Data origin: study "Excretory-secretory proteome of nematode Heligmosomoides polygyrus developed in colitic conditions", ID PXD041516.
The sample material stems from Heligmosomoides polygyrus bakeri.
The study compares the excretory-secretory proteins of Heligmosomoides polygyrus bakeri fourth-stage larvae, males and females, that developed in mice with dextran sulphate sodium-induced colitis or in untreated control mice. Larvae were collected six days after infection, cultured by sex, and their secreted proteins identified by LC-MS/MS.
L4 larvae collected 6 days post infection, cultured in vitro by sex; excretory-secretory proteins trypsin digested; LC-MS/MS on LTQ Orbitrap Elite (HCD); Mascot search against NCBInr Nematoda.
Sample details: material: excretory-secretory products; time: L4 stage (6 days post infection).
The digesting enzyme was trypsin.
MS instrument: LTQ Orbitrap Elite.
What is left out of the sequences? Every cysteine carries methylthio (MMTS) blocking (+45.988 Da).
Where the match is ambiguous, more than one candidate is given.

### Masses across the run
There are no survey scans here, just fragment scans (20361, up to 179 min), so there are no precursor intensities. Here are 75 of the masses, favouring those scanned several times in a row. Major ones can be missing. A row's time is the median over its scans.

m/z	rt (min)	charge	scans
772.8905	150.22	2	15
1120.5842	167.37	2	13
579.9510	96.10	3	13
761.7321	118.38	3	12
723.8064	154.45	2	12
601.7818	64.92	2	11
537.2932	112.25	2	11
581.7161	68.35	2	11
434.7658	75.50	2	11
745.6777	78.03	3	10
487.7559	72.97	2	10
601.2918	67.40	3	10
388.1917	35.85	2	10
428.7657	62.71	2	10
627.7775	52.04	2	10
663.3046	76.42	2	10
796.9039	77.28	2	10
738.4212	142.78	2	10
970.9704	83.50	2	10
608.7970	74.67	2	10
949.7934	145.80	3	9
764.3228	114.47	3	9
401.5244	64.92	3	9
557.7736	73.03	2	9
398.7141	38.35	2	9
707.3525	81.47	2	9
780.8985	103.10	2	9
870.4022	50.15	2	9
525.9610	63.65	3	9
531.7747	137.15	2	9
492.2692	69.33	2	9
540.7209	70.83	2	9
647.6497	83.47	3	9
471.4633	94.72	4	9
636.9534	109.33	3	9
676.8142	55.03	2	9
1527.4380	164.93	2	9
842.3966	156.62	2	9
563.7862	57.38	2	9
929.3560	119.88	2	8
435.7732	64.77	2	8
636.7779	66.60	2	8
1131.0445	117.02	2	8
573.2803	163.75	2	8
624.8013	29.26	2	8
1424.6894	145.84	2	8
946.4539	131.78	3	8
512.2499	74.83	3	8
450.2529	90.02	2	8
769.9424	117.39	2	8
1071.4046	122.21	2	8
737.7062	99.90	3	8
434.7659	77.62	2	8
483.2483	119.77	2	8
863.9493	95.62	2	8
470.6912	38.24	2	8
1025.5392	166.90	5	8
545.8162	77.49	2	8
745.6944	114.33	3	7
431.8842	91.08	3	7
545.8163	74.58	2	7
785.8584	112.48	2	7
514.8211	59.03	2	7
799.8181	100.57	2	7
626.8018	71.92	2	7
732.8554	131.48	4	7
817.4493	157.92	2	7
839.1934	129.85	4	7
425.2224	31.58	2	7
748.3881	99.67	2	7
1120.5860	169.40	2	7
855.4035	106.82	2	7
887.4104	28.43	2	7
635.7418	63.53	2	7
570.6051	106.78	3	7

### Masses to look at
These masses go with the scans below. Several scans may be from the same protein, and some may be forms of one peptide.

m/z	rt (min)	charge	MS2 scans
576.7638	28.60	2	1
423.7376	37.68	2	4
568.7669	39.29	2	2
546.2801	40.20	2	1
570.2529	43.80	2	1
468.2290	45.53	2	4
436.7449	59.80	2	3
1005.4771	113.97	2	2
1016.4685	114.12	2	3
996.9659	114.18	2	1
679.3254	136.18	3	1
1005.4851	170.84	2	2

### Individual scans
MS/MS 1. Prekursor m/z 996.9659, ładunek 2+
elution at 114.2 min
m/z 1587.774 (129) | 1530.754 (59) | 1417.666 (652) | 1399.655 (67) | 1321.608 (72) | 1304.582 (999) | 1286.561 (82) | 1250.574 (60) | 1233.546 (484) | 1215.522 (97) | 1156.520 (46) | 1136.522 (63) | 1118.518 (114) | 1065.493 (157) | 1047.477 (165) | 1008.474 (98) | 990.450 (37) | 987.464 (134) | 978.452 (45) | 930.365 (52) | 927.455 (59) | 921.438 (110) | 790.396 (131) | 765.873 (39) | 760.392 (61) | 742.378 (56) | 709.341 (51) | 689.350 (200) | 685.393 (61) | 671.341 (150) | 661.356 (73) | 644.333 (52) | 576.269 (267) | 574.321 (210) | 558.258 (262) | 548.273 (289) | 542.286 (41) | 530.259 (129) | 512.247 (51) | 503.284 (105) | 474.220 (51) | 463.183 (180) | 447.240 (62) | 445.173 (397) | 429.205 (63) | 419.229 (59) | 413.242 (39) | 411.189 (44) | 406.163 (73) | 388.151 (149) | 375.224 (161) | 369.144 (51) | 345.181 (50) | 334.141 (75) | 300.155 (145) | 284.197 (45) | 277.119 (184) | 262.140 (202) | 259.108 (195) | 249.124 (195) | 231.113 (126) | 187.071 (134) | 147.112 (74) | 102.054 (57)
Peak assignments:
y(1) 147.112
y(2) 262.140
y(3) 375.224
y(4) 503.284
y(5) 574.321
y(7) 790.396
y(8) 921.438
y(9) 1008.474
y(10) 1065.493
y(11) 1136.522
y(12) 1233.546
y(14) 1417.666
y(14) 2+ 709.341
y(15) 1530.754
y(15) 2+ 765.873
y(16) 1587.774
b(2) 277.119
b(3) 406.163
b(4) 463.183
b(5) 576.269
b(6) 689.350
b(7) 760.392
b(13) 1304.582
y(9)-H2O 990.450
y(10)-H2O 1047.477
y(11)-H2O 1118.518
y(12)-H2O 1215.522
y(14)-H2O 1399.655
b(2)-H2O 259.108
b(3)-H2O 388.151
b(4)-H2O 445.173
b(5)-H2O 558.258
b(6)-H2O 671.341
b(7)-H2O 742.378
a(1) 102.054
a(2) 249.124
a(5) 548.273
a(6) 661.356
EG internal 187.071
GLL internal 284.197
EGL internal 300.155
FEG internal 334.141
EGLL internal 413.242
Rank 1: EFEGLLAN[Ammonia-loss]AGSMTDAQIDK (prob. 75%) / none of these (prob. 25%)
From: DUF148 domain-containing protein (HPBE_LOCUS24191, A0A183GNC2), if the peptide is right

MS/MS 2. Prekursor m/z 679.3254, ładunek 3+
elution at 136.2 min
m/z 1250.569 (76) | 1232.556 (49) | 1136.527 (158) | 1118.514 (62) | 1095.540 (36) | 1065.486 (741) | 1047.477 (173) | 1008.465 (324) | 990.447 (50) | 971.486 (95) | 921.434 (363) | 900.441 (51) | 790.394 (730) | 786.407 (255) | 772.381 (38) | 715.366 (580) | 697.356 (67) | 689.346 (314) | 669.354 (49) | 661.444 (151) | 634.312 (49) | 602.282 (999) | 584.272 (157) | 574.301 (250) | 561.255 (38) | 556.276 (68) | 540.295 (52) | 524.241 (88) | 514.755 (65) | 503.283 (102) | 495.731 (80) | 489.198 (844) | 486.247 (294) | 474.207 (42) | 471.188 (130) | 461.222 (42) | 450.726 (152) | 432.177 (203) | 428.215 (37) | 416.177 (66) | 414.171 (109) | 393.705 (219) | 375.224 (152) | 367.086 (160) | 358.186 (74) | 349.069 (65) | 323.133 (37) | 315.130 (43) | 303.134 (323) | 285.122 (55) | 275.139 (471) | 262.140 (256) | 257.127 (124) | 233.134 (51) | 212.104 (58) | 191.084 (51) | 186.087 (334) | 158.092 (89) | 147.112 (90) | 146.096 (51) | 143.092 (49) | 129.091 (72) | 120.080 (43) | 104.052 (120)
Peak assignments:
y(1) 147.112
y(2) 262.140
y(3) 375.224
y(4) 503.283
y(6) 689.346
y(7) 790.394
y(8) 921.434
y(8) 2+ 461.222
y(9) 1008.465
y(10) 1065.486
y(11) 1136.527
y(12) 1250.569
b(2) 303.134
b(3) 432.177
b(4) 489.198
b(5) 602.282
b(6) 715.366
b(7) 786.407
b(8) 900.441
b(9) 971.486
y(7)-H2O 772.381
y(9)-H2O 990.447
y(9)-H2O 2+ 495.731
y(10)-H2O 1047.477
y(10)-H2O 2+ 524.241
y(11)-H2O 1118.514
y(12)-H2O 1232.556
b(2)-H2O 285.122
b(3)-H2O 414.171
b(4)-H2O 471.188
b(5)-H2O 584.272
b(6)-H2O 697.356
a(2) 275.139
AN-CO internal 158.092
AN internal 186.087
ANA internal 257.127
DAQ internal 315.130
TDAQ internal 416.177
DAQI internal 428.215
Imm-M 104.052
Imm-F 120.080
Rank 1: [Delta:H(2)C(2)]-EFEGLLANAGSMTDAQIDK (prob. 85%) / none of these (prob. 15%)
From: DUF148 domain-containing protein (HPBE_LOCUS24191, A0A183GNC2)

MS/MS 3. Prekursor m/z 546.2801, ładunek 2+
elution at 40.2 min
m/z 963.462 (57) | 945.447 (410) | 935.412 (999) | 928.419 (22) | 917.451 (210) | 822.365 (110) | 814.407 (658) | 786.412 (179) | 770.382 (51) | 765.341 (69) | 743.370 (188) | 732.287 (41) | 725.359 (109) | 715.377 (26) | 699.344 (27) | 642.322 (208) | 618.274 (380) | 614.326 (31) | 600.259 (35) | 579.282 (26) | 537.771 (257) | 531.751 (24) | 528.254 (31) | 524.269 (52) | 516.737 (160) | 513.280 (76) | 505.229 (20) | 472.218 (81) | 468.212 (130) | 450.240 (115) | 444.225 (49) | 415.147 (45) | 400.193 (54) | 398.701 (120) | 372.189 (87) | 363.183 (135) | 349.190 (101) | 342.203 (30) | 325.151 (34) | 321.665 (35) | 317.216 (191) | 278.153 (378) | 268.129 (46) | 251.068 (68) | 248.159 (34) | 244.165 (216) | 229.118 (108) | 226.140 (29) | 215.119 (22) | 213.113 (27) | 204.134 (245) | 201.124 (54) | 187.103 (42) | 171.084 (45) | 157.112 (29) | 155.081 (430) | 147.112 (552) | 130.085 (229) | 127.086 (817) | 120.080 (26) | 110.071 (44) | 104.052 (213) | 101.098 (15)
Peak assignments:
y(1) 147.112
y(2) 278.153
y(3) 349.190
y(4) 450.240
y(5) 579.282
b(3) 400.193
b(4) 513.280
b(5) 642.322
b(5) 2+ 321.665
b(6) 743.370
b(6) 2+ 372.189
b(7) 814.407
b(8) 945.447
y(1)-NH3 130.085
b(6)-H2O 725.359
b(6)-H2O 2+ 363.183
b(7)-H2O 2+ 398.701
b(8)-NH3 928.419
a(5) 614.326
a(6) 715.377
a(7) 786.412
a(8) 917.451
precursor-NH3 2+ 537.771
Imm-M 104.052
Rank 1: RNEIETAMK (prob. 99%)
From: DUF148 domain-containing protein (HPBE_LOCUS24191, A0A183GNC2)

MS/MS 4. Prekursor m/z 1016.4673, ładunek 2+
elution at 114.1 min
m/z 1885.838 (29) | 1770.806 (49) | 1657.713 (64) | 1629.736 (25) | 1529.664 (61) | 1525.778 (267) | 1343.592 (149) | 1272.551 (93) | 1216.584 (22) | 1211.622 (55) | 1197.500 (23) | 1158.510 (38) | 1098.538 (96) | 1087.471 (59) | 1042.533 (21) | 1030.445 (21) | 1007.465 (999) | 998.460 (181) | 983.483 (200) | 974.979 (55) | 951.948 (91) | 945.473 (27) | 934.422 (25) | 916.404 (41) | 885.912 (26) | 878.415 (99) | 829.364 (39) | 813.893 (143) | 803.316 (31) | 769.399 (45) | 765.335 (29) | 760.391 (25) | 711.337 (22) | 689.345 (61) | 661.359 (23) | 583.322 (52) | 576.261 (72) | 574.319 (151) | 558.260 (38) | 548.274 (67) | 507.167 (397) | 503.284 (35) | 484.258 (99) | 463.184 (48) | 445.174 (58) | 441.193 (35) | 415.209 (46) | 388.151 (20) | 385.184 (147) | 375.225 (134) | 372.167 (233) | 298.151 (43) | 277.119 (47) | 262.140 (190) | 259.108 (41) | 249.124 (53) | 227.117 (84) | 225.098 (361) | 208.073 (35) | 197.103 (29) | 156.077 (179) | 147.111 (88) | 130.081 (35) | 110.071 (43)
Against scan 2, the neutral mass is about 4.03 Da lighter. The peaks in common include scan 2's y(1), y(2), y(3) and y(4).
Peak assignments:
y(1) 147.111
y(2) 262.140
y(3) 375.225
y(4) 503.284
y(5) 574.319
y(6) 711.337
y(9) 1030.445
y(10) 1087.471
y(11) 1158.510
y(12) 1272.551
y(13) 1343.592
y(16) 2+ 813.893
y(17) 2+ 878.415
y(18) 2+ 951.948
b(2) 277.119
b(4) 463.184
b(5) 576.261
b(6) 689.345
b(7) 760.391
b(9) 945.473
b(15) 1529.664
b(16) 1657.713
b(17) 1770.806
b(18) 1885.838
b(2)-H2O 259.108
b(3)-H2O 388.151
b(4)-H2O 445.174
b(5)-H2O 558.260
a(2) 249.124
a(5) 548.274
a(6) 661.359
precursor-H2O 2+ 1007.465
Rank 1: EFEGLLANAGSMTDAQIDK with a sodium ion in place of a proton (+21.982 Da); the site is not settled (prob. 90%)
From: DUF148 domain-containing protein (HPBE_LOCUS24191, A0A183GNC2)

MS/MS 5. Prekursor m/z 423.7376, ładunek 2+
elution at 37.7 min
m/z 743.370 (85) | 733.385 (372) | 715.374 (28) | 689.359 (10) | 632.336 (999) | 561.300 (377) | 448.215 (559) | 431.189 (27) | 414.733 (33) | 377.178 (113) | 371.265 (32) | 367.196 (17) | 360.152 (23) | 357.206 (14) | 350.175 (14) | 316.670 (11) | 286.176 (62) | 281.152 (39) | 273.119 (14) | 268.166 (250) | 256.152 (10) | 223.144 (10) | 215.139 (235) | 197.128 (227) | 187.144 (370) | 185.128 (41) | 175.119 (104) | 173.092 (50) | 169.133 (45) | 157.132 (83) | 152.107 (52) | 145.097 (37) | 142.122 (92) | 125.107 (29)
Peak assignments:
y(1) 175.119
y(3) 377.178
y(4) 448.215
y(5) 561.300
y(5) 2+ 281.152
y(6) 632.336
y(6) 2+ 316.670
y(7) 733.385
y(7) 2+ 367.196
b(2) 215.139
b(3) 286.176
y(2)-NH3 273.119
y(3)-NH3 360.152
y(4)-NH3 431.189
y(7)-H2O 715.374
b(2)-H2O 197.128
b(3)-H2O 268.166
a(2) 187.144
precursor-H2O 2+ 414.733
TA-CO internal 145.097
AI-CO internal 157.132
TA internal 173.092
AI internal 185.128
Rank 1: LTAIASDR (prob. 99%)
From: DUF148 domain-containing protein (HPBE_LOCUS24191, A0A183GNC2)

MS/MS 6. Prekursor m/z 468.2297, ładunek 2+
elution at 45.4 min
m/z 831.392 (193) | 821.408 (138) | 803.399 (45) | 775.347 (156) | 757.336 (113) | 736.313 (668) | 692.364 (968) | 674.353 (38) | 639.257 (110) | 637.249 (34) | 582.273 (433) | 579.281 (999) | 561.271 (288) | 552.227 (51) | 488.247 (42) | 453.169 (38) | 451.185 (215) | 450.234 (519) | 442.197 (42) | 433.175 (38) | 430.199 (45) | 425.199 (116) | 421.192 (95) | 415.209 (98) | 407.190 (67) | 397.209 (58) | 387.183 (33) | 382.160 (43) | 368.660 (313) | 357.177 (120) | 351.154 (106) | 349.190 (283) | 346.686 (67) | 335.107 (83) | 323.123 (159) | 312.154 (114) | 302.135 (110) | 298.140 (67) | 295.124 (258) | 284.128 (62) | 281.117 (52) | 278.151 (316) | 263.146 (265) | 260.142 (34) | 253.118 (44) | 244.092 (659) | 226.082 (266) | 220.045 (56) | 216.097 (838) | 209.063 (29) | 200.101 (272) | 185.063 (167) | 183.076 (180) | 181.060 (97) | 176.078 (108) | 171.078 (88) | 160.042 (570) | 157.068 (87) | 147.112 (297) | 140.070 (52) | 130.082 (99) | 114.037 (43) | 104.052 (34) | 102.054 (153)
Compared with scan 3, this peptide measures about 156.10 Da lighter. The peaks in common include scan 3's y(1), y(2), y(3), y(4) and y(5). Shifted by that mass: that scan's b(3) to 244.092 (b(2) here), b(4) to 357.177 (b(3) here).
Peak assignments:
y(1) 147.112
y(2) 278.151
y(3) 349.190
y(4) 450.234
y(5) 579.281
y(6) 692.364
y(6) 2+ 346.686
y(7) 821.408
b(2) 244.092
b(3) 357.177
y(2)-H2O 260.142
y(5)-H2O 561.271
y(6)-H2O 674.353
y(7)-H2O 803.399
b(2)-H2O 226.082
a(2) 216.097
ETA internal 302.135
ETAM internal 433.175
Imm-E 102.054
Imm-M 104.052
Rank 1: NEIETAMK (prob. 99%)
From: DUF148 domain-containing protein (HPBE_LOCUS24191, A0A183GNC2)

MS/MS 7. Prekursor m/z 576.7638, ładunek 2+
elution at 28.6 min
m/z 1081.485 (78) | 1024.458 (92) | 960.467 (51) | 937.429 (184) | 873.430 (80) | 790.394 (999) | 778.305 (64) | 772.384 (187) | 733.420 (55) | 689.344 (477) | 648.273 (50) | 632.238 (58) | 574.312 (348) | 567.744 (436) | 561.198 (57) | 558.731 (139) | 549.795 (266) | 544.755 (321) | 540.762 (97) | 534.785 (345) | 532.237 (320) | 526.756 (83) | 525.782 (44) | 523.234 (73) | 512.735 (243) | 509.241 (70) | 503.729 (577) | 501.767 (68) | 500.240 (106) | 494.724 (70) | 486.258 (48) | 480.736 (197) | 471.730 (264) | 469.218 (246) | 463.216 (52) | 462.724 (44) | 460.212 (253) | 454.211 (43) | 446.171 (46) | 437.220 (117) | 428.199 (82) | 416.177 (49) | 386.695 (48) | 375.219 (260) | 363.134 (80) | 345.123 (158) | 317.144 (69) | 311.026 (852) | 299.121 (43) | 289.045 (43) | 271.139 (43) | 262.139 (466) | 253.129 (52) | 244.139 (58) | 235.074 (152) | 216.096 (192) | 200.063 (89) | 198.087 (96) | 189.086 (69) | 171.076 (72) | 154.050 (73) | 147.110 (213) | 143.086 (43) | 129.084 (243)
Against scan 4, this peptide measures about 879.41 Da lighter. The peaks in common include scan 4's y(2), y(3) and y(5). Moved by the same mass: that scan's b(16) to 778.305 (b(8) here).
Peak assignments:
y(2) 262.139
y(3) 375.219
y(5) 574.312
y(6) 689.344
y(7) 790.394
y(8) 937.429
y(8) 2+ 469.218
y(9) 1024.458
y(9) 2+ 512.735
y(10) 1081.485
b(3) 216.096
b(4) 363.134
b(8) 778.305
y(4)-NH3 486.258
y(7)-H2O 772.384
y(7)-H2O 2+ 386.695
y(8)-CH4SO 873.430
y(8)-CH4SO 2+ 437.220
y(8)-H2O 2+ 460.212
y(9)-CH4SO 960.467
y(9)-CH4SO 2+ 480.736
y(9)-H2O 2+ 503.729
y(10)-H2O 2+ 532.237
b(3)-H2O 198.087
b(4)-H2O 345.123
b(5)-H2O 446.171
b(6)-H2O 561.198
b(7)-H2O 632.238
SM[Oxidation] internal 235.074
TDAQ internal 416.177
Rank 1: AGSM[Oxidation]TDAQIDK (prob. 99%)
From: DUF148 domain-containing protein (HPBE_LOCUS24191, A0A183GNC2)

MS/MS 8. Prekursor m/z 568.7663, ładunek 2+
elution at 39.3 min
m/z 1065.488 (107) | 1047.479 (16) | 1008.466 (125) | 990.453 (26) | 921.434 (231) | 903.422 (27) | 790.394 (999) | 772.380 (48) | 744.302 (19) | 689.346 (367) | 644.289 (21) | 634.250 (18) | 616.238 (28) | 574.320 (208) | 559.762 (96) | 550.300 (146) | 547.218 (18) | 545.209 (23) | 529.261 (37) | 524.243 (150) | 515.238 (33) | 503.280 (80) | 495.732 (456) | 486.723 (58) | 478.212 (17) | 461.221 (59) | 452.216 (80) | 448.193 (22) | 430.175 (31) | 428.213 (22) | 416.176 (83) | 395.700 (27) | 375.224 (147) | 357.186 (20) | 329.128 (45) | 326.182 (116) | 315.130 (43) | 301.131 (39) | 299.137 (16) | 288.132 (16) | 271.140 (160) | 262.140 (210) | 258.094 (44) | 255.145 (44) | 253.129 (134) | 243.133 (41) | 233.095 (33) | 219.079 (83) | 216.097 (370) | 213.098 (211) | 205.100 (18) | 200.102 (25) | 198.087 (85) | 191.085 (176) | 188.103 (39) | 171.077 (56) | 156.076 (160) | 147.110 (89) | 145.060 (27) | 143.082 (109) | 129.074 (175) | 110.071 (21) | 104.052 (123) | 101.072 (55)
Relative to scan 7, this peptide measures about 15.99 Da lighter. Shared peaks include that scan's b(3), y(2), y(3), y(5), y(6) and y(7). Moved by the same mass, divided by the ion's charge: scan 7's y(8) to 921.434, y(8) 2+ to 461.221, y(9) to 1008.466, y(10) to 1065.488.
Peak assignments:
y(1) 147.110
y(2) 262.140
y(3) 375.224
y(4) 503.280
y(5) 574.320
y(6) 689.346
y(7) 790.394
y(7) 2+ 395.700
y(8) 921.434
y(8) 2+ 461.221
y(9) 1008.466
y(10) 1065.488
b(3) 216.097
b(7) 634.250
y(7)-H2O 772.380
y(8)-H2O 903.422
y(8)-H2O 2+ 452.216
y(9)-H2O 990.453
y(9)-H2O 2+ 495.732
y(10)-H2O 1047.479
y(10)-H2O 2+ 524.243
b(3)-H2O 198.087
b(4)-H2O 329.128
b(5)-H2O 430.175
b(7)-H2O 616.238
b(8)-H2O 744.302
a(2) 101.072
a(3) 188.103
precursor-H2O 2+ 559.762
GS internal 145.060
SM-CO internal 191.085
AQ internal 200.102
MT-CO internal 205.100
SM internal 219.079
MT internal 233.095
DAQ internal 315.130
TDAQ internal 416.176
DAQI internal 428.213
Imm-M 104.052
Rank 1: AGSMTDAQIDK (prob. 99%)
From: DUF148 domain-containing protein (HPBE_LOCUS24191, A0A183GNC2)

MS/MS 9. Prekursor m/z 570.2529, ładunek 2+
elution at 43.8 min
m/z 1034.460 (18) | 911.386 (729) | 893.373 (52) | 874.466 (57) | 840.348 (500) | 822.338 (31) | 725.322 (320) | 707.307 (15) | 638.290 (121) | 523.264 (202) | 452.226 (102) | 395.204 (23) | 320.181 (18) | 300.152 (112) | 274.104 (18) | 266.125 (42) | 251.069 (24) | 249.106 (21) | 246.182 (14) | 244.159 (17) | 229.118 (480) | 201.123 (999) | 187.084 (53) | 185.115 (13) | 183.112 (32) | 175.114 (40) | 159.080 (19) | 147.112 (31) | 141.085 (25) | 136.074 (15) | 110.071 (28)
Peak assignments:
y(3) 395.204
y(4) 452.226
y(5) 523.264
y(6) 638.290
y(7) 725.322
y(8) 840.348
y(9) 911.386
b(2) 229.118
b(3) 300.152
y(7)-H2O 707.307
y(8)-H2O 822.338
y(9)-H2O 893.373
a(2) 201.123
ADS internal 274.104
Imm-Y 136.074
Rank 1: DLADSDAGGYR (prob. 99%)
From: Immunoglobulin I-set domain protein (HPBE_LOCUS15848, A0A183G385)

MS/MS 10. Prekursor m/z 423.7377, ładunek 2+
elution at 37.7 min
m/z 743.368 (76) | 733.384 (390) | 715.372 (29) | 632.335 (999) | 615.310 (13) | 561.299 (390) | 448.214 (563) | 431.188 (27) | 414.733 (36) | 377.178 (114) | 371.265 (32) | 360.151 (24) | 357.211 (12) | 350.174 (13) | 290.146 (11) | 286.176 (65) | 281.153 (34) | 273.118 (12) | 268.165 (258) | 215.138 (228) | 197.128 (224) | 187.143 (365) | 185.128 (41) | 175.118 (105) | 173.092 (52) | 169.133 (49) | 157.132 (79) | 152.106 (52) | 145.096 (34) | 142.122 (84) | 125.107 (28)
The same precursor as scan 5 and at about the same time. The peaks in common include scan 5's b(3), y(1), y(3), y(4), y(5), y(5) 2+, y(6) and y(7).
Peak assignments:
y(1) 175.118
y(2) 290.146
y(3) 377.178
y(4) 448.214
y(5) 561.299
y(5) 2+ 281.153
y(6) 632.335
y(7) 733.384
b(2) 215.138
b(3) 286.176
y(2)-NH3 273.118
y(3)-NH3 360.151
y(4)-NH3 431.188
y(6)-NH3 615.310
y(7)-H2O 715.372
b(2)-H2O 197.128
b(3)-H2O 268.165
a(2) 187.143
precursor-H2O 2+ 414.733
TA-CO internal 145.096
AI-CO internal 157.132
TA internal 173.092
AI internal 185.128
TAIA internal 357.211
Rank 1: LTAIASDR (prob. 99%)
From: DUF148 domain-containing protein (HPBE_LOCUS24191, A0A183GNC2)

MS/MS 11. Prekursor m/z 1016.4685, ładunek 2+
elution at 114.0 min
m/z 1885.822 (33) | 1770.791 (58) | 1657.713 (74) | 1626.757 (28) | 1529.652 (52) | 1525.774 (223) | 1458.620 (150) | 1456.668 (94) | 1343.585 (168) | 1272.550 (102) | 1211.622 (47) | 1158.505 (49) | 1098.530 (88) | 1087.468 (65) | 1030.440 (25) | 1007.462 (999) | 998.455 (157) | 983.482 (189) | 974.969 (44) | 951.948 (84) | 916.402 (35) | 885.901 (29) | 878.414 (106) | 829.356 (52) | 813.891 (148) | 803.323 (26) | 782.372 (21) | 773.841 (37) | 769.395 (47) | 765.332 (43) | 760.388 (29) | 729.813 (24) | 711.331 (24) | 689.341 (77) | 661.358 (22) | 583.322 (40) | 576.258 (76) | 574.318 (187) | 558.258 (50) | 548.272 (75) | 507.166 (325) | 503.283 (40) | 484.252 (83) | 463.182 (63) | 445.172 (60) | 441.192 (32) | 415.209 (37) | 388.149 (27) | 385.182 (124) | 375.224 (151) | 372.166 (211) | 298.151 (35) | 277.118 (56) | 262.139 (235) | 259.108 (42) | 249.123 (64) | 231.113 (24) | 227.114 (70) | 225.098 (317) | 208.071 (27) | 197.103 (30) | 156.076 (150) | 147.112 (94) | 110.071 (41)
Same precursor as scan 4 and at about the same time. The peaks in common include that scan's y(9), y(10), y(11), y(12), y(13), y(16) 2+, y(17) 2+ and y(18) 2+.
Peak assignments:
y(1) 147.112
y(2) 262.139
y(3) 375.224
y(4) 503.283
y(5) 574.318
y(6) 711.331
y(9) 1030.440
y(10) 1087.468
y(11) 1158.505
y(12) 1272.550
y(13) 1343.585
y(14) 1456.668
y(16) 2+ 813.891
y(17) 2+ 878.414
y(18) 2+ 951.948
b(2) 277.118
b(4) 463.182
b(7) 760.388
b(14) 1458.620
b(15) 1529.652
b(16) 1657.713
b(17) 1770.791
b(18) 1885.822
b(2)-H2O 259.108
b(3)-H2O 388.149
b(4)-H2O 445.172
b(5)-H2O 558.258
a(2) 249.123
precursor-H2O 2+ 1007.462
Rank 1: EFEGLLANAGSMTDAQIDK and a sodium ion in place of a proton (+21.982 Da), position not fixed by the fragments (prob. 90%)
From: DUF148 domain-containing protein (HPBE_LOCUS24191, A0A183GNC2)

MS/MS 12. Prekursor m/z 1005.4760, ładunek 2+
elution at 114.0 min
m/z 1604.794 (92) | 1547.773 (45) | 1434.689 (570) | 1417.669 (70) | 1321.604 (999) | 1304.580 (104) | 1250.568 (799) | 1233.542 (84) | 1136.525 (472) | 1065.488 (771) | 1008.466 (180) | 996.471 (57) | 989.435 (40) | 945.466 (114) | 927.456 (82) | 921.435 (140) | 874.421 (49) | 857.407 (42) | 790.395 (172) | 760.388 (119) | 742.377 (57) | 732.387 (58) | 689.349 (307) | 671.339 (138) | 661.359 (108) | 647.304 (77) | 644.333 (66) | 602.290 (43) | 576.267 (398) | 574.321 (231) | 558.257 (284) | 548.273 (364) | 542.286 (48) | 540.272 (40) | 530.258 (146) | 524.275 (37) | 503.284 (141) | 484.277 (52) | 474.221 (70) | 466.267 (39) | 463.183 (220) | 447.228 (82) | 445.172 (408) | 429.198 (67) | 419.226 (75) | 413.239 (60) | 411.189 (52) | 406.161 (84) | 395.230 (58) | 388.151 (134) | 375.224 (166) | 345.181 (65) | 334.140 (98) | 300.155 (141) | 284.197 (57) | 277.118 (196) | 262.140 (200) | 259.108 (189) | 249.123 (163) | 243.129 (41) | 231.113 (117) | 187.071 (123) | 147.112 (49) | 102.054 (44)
Relative to scan 4, this peptide measures about 21.98 Da lighter. Recurring here: that scan's b(6), b(7), b(9), y(1), y(2), y(3), y(4) and y(5). Moved by the same mass: scan 4's y(9) to 1008.466, y(10) to 1065.488, y(11) to 1136.525, y(12) to 1250.568.
Peak assignments:
y(1) 147.112
y(2) 262.140
y(3) 375.224
y(4) 503.284
y(5) 574.321
y(7) 790.395
y(8) 921.435
y(9) 1008.466
y(10) 1065.488
y(11) 1136.525
y(12) 1250.568
y(14) 1434.689
y(15) 1547.773
y(16) 1604.794
b(2) 277.118
b(3) 406.161
b(4) 463.183
b(5) 576.267
b(6) 689.349
b(7) 760.388
b(9) 945.466
b(13) 1321.604
y(12)-NH3 1233.542
y(14)-NH3 1417.669
b(2)-H2O 259.108
b(3)-H2O 388.151
b(4)-H2O 445.172
b(5)-H2O 558.257
b(6)-H2O 671.339
b(7)-H2O 742.377
b(8)-NH3 857.407
b(9)-H2O 927.456
b(13)-NH3 1304.580
a(1) 102.054
a(2) 249.123
a(5) 548.273
a(6) 661.359
precursor-H2O 2+ 996.471
EG internal 187.071
GLL internal 284.197
EGL internal 300.155
FEG internal 334.140
EGLL internal 413.239
Rank 1: EFEGLLANAGSMTDAQIDK (prob. 99%)
From: DUF148 domain-containing protein (HPBE_LOCUS24191, A0A183GNC2)

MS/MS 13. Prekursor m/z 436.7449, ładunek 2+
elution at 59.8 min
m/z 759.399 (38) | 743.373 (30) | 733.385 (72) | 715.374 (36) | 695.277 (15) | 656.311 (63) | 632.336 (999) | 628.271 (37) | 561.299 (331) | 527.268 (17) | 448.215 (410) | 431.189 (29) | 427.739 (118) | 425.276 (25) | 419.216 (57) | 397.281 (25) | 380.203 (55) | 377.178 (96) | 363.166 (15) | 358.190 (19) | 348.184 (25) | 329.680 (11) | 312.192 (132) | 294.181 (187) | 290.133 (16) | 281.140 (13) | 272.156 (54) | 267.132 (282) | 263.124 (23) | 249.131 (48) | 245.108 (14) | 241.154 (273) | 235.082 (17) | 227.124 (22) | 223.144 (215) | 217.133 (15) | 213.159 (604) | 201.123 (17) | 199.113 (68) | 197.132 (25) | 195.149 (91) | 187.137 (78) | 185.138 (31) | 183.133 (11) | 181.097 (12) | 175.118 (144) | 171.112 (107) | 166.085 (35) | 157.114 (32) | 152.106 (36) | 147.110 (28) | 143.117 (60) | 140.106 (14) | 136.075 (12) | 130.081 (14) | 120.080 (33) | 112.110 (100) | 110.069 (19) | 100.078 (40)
Relative to scan 10, this peptide measures about 26.01 Da heavier. Shared peaks include that scan's y(1), y(3), y(4), y(5), y(6) and y(7). Moved by the same mass: scan 10's b(2) to 241.154, b(3) to 312.192.
Peak assignments:
y(1) 175.118
y(3) 377.178
y(4) 448.215
y(5) 561.299
y(6) 632.336
y(7) 733.385
b(1) 140.106
b(2) 241.154
b(3) 312.192
b(4) 425.276
y(4)-NH3 431.189
y(7)-H2O 715.374
y(7)-H2O 2+ 358.190
b(2)-H2O 223.144
b(3)-H2O 294.181
a(2) 213.159
a(4) 397.281
precursor-H2O 2+ 427.739
Rank 1: [Delta:H(2)C(2)]-LTAIASDR (prob. 85%) / none of these (prob. 15%)
From: DUF148 domain-containing protein (HPBE_LOCUS24191, A0A183GNC2)

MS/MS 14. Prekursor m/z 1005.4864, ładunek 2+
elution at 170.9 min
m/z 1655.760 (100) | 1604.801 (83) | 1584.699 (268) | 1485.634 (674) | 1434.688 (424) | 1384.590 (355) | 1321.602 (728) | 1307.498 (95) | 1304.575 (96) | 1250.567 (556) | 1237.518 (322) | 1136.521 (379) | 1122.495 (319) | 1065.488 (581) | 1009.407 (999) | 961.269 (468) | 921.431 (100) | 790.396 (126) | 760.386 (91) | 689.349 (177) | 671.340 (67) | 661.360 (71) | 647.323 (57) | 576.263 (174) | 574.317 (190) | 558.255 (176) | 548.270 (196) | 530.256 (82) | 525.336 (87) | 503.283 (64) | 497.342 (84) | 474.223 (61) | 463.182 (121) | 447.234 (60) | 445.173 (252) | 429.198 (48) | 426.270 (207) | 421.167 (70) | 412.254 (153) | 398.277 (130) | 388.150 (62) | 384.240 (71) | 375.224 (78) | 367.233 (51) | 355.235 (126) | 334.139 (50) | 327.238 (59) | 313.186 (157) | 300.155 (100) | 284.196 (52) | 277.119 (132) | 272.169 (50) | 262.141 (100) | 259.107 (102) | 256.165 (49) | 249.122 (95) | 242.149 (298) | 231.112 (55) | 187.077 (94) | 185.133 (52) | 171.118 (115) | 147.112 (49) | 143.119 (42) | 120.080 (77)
Same precursor as scan 12, but 57 min later. Recurring here: that scan's y(5), y(7), y(8), y(10), y(11), y(12), y(14) and y(16).
Peak assignments:
y(1) 147.112
y(2) 262.141
y(3) 375.224
y(4) 503.283
y(5) 574.317
y(7) 790.396
y(8) 921.431
y(10) 1065.488
y(11) 1136.521
y(12) 1250.567
y(14) 1434.688
y(16) 1604.801
b(2) 277.119
b(4) 463.182
b(5) 576.263
b(6) 689.349
b(7) 760.386
b(13) 1321.602
b(2)-H2O 259.107
b(3)-H2O 388.150
b(4)-H2O 445.173
b(5)-H2O 558.255
b(6)-H2O 671.340
b(13)-NH3 1304.575
a(2) 249.122
a(5) 548.270
QI internal 242.149
GLL internal 284.196
EGL internal 300.155
AQI internal 313.186
FEG internal 334.139
GLLA internal 355.235
LLAN internal 412.254
Imm-F 120.080
Rank 1: EFEGLLANAGSMTDAQIDK (prob. 90%)
From: DUF148 domain-containing protein (HPBE_LOCUS24191, A0A183GNC2)

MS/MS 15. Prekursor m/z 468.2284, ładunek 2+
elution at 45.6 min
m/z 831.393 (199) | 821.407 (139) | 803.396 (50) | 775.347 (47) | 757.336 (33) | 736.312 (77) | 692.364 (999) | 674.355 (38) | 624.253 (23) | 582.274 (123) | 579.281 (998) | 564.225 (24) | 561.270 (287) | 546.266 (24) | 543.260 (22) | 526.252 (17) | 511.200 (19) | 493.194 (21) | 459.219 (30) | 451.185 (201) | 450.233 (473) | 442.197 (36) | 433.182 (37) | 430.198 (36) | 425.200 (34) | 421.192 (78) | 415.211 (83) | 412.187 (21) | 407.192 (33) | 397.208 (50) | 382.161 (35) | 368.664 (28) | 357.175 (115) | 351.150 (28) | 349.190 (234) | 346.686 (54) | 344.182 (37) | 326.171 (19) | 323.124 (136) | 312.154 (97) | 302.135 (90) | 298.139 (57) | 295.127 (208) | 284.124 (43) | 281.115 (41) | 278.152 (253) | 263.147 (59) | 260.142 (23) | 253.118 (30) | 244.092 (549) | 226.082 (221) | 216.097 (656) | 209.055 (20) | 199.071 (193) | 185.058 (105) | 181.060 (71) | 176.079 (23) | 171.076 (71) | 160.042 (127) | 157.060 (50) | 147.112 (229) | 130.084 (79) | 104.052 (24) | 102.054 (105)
Same precursor as scan 6 and at about the same time. The peaks in common include that scan's y(1), y(2), y(3), y(4), y(5), y(6), y(6) 2+ and y(7).
Peak assignments:
y(1) 147.112
y(2) 278.152
y(3) 349.190
y(4) 450.233
y(5) 579.281
y(6) 692.364
y(6) 2+ 346.686
y(7) 821.407
b(2) 244.092
b(3) 357.175
y(2)-H2O 260.142
y(5)-H2O 561.270
y(6)-H2O 674.355
y(7)-H2O 803.396
b(2)-H2O 226.082
a(2) 216.097
precursor-H2O 2+ 459.219
ETA-H2O internal 284.124
ETA internal 302.135
IET-H2O internal 326.171
IET internal 344.182
Imm-E 102.054
Imm-M 104.052
Rank 1: NEIETAMK (prob. 99%)
From: DUF148 domain-containing protein (HPBE_LOCUS24191, A0A183GNC2)

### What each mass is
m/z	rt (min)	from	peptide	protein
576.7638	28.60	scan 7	AGSM[Oxidation]TDAQIDK	DUF148 domain-containing protein (A0A183GNC2)
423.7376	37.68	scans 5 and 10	LTAIASDR	DUF148 domain-containing protein (A0A183GNC2)
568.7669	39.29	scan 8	AGSMTDAQIDK	DUF148 domain-containing protein (A0A183GNC2)
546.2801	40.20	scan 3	RNEIETAMK	DUF148 domain-containing protein (A0A183GNC2)
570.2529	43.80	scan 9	DLADSDAGGYR	Immunoglobulin I-set domain protein (A0A183G385)
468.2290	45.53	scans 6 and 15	NEIETAMK	DUF148 domain-containing protein (A0A183GNC2)
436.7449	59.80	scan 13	[Delta:H(2)C(2)]-LTAIASDR	DUF148 domain-containing protein (A0A183GNC2)
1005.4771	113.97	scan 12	EFEGLLANAGSMTDAQIDK	DUF148 domain-containing protein (A0A183GNC2)
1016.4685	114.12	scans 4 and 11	EFEGLLANAGSMTDAQIDK with a sodium ion in place of a proton (+21.982 Da); the site is not settled	DUF148 domain-containing protein (A0A183GNC2)
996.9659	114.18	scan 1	EFEGLLAN[Ammonia-loss]AGSMTDAQIDK (uncertain)	DUF148 domain-containing protein (A0A183GNC2), if the peptide is right
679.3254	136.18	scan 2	[Delta:H(2)C(2)]-EFEGLLANAGSMTDAQIDK	DUF148 domain-containing protein (A0A183GNC2)
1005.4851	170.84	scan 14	EFEGLLANAGSMTDAQIDK	DUF148 domain-containing protein (A0A183GNC2)

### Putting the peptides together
- Scans 2, 3, 4, 5, 6, 7, 8, 10, 11, 12, 13, 14 and 15: 5 peptides of DUF148 domain-containing protein (HPBE_LOCUS24191, A0A183GNC2). These scans cover residues 36-54, 107-114 and 137-145 of its 146 residues. Scan 1 may belong here too.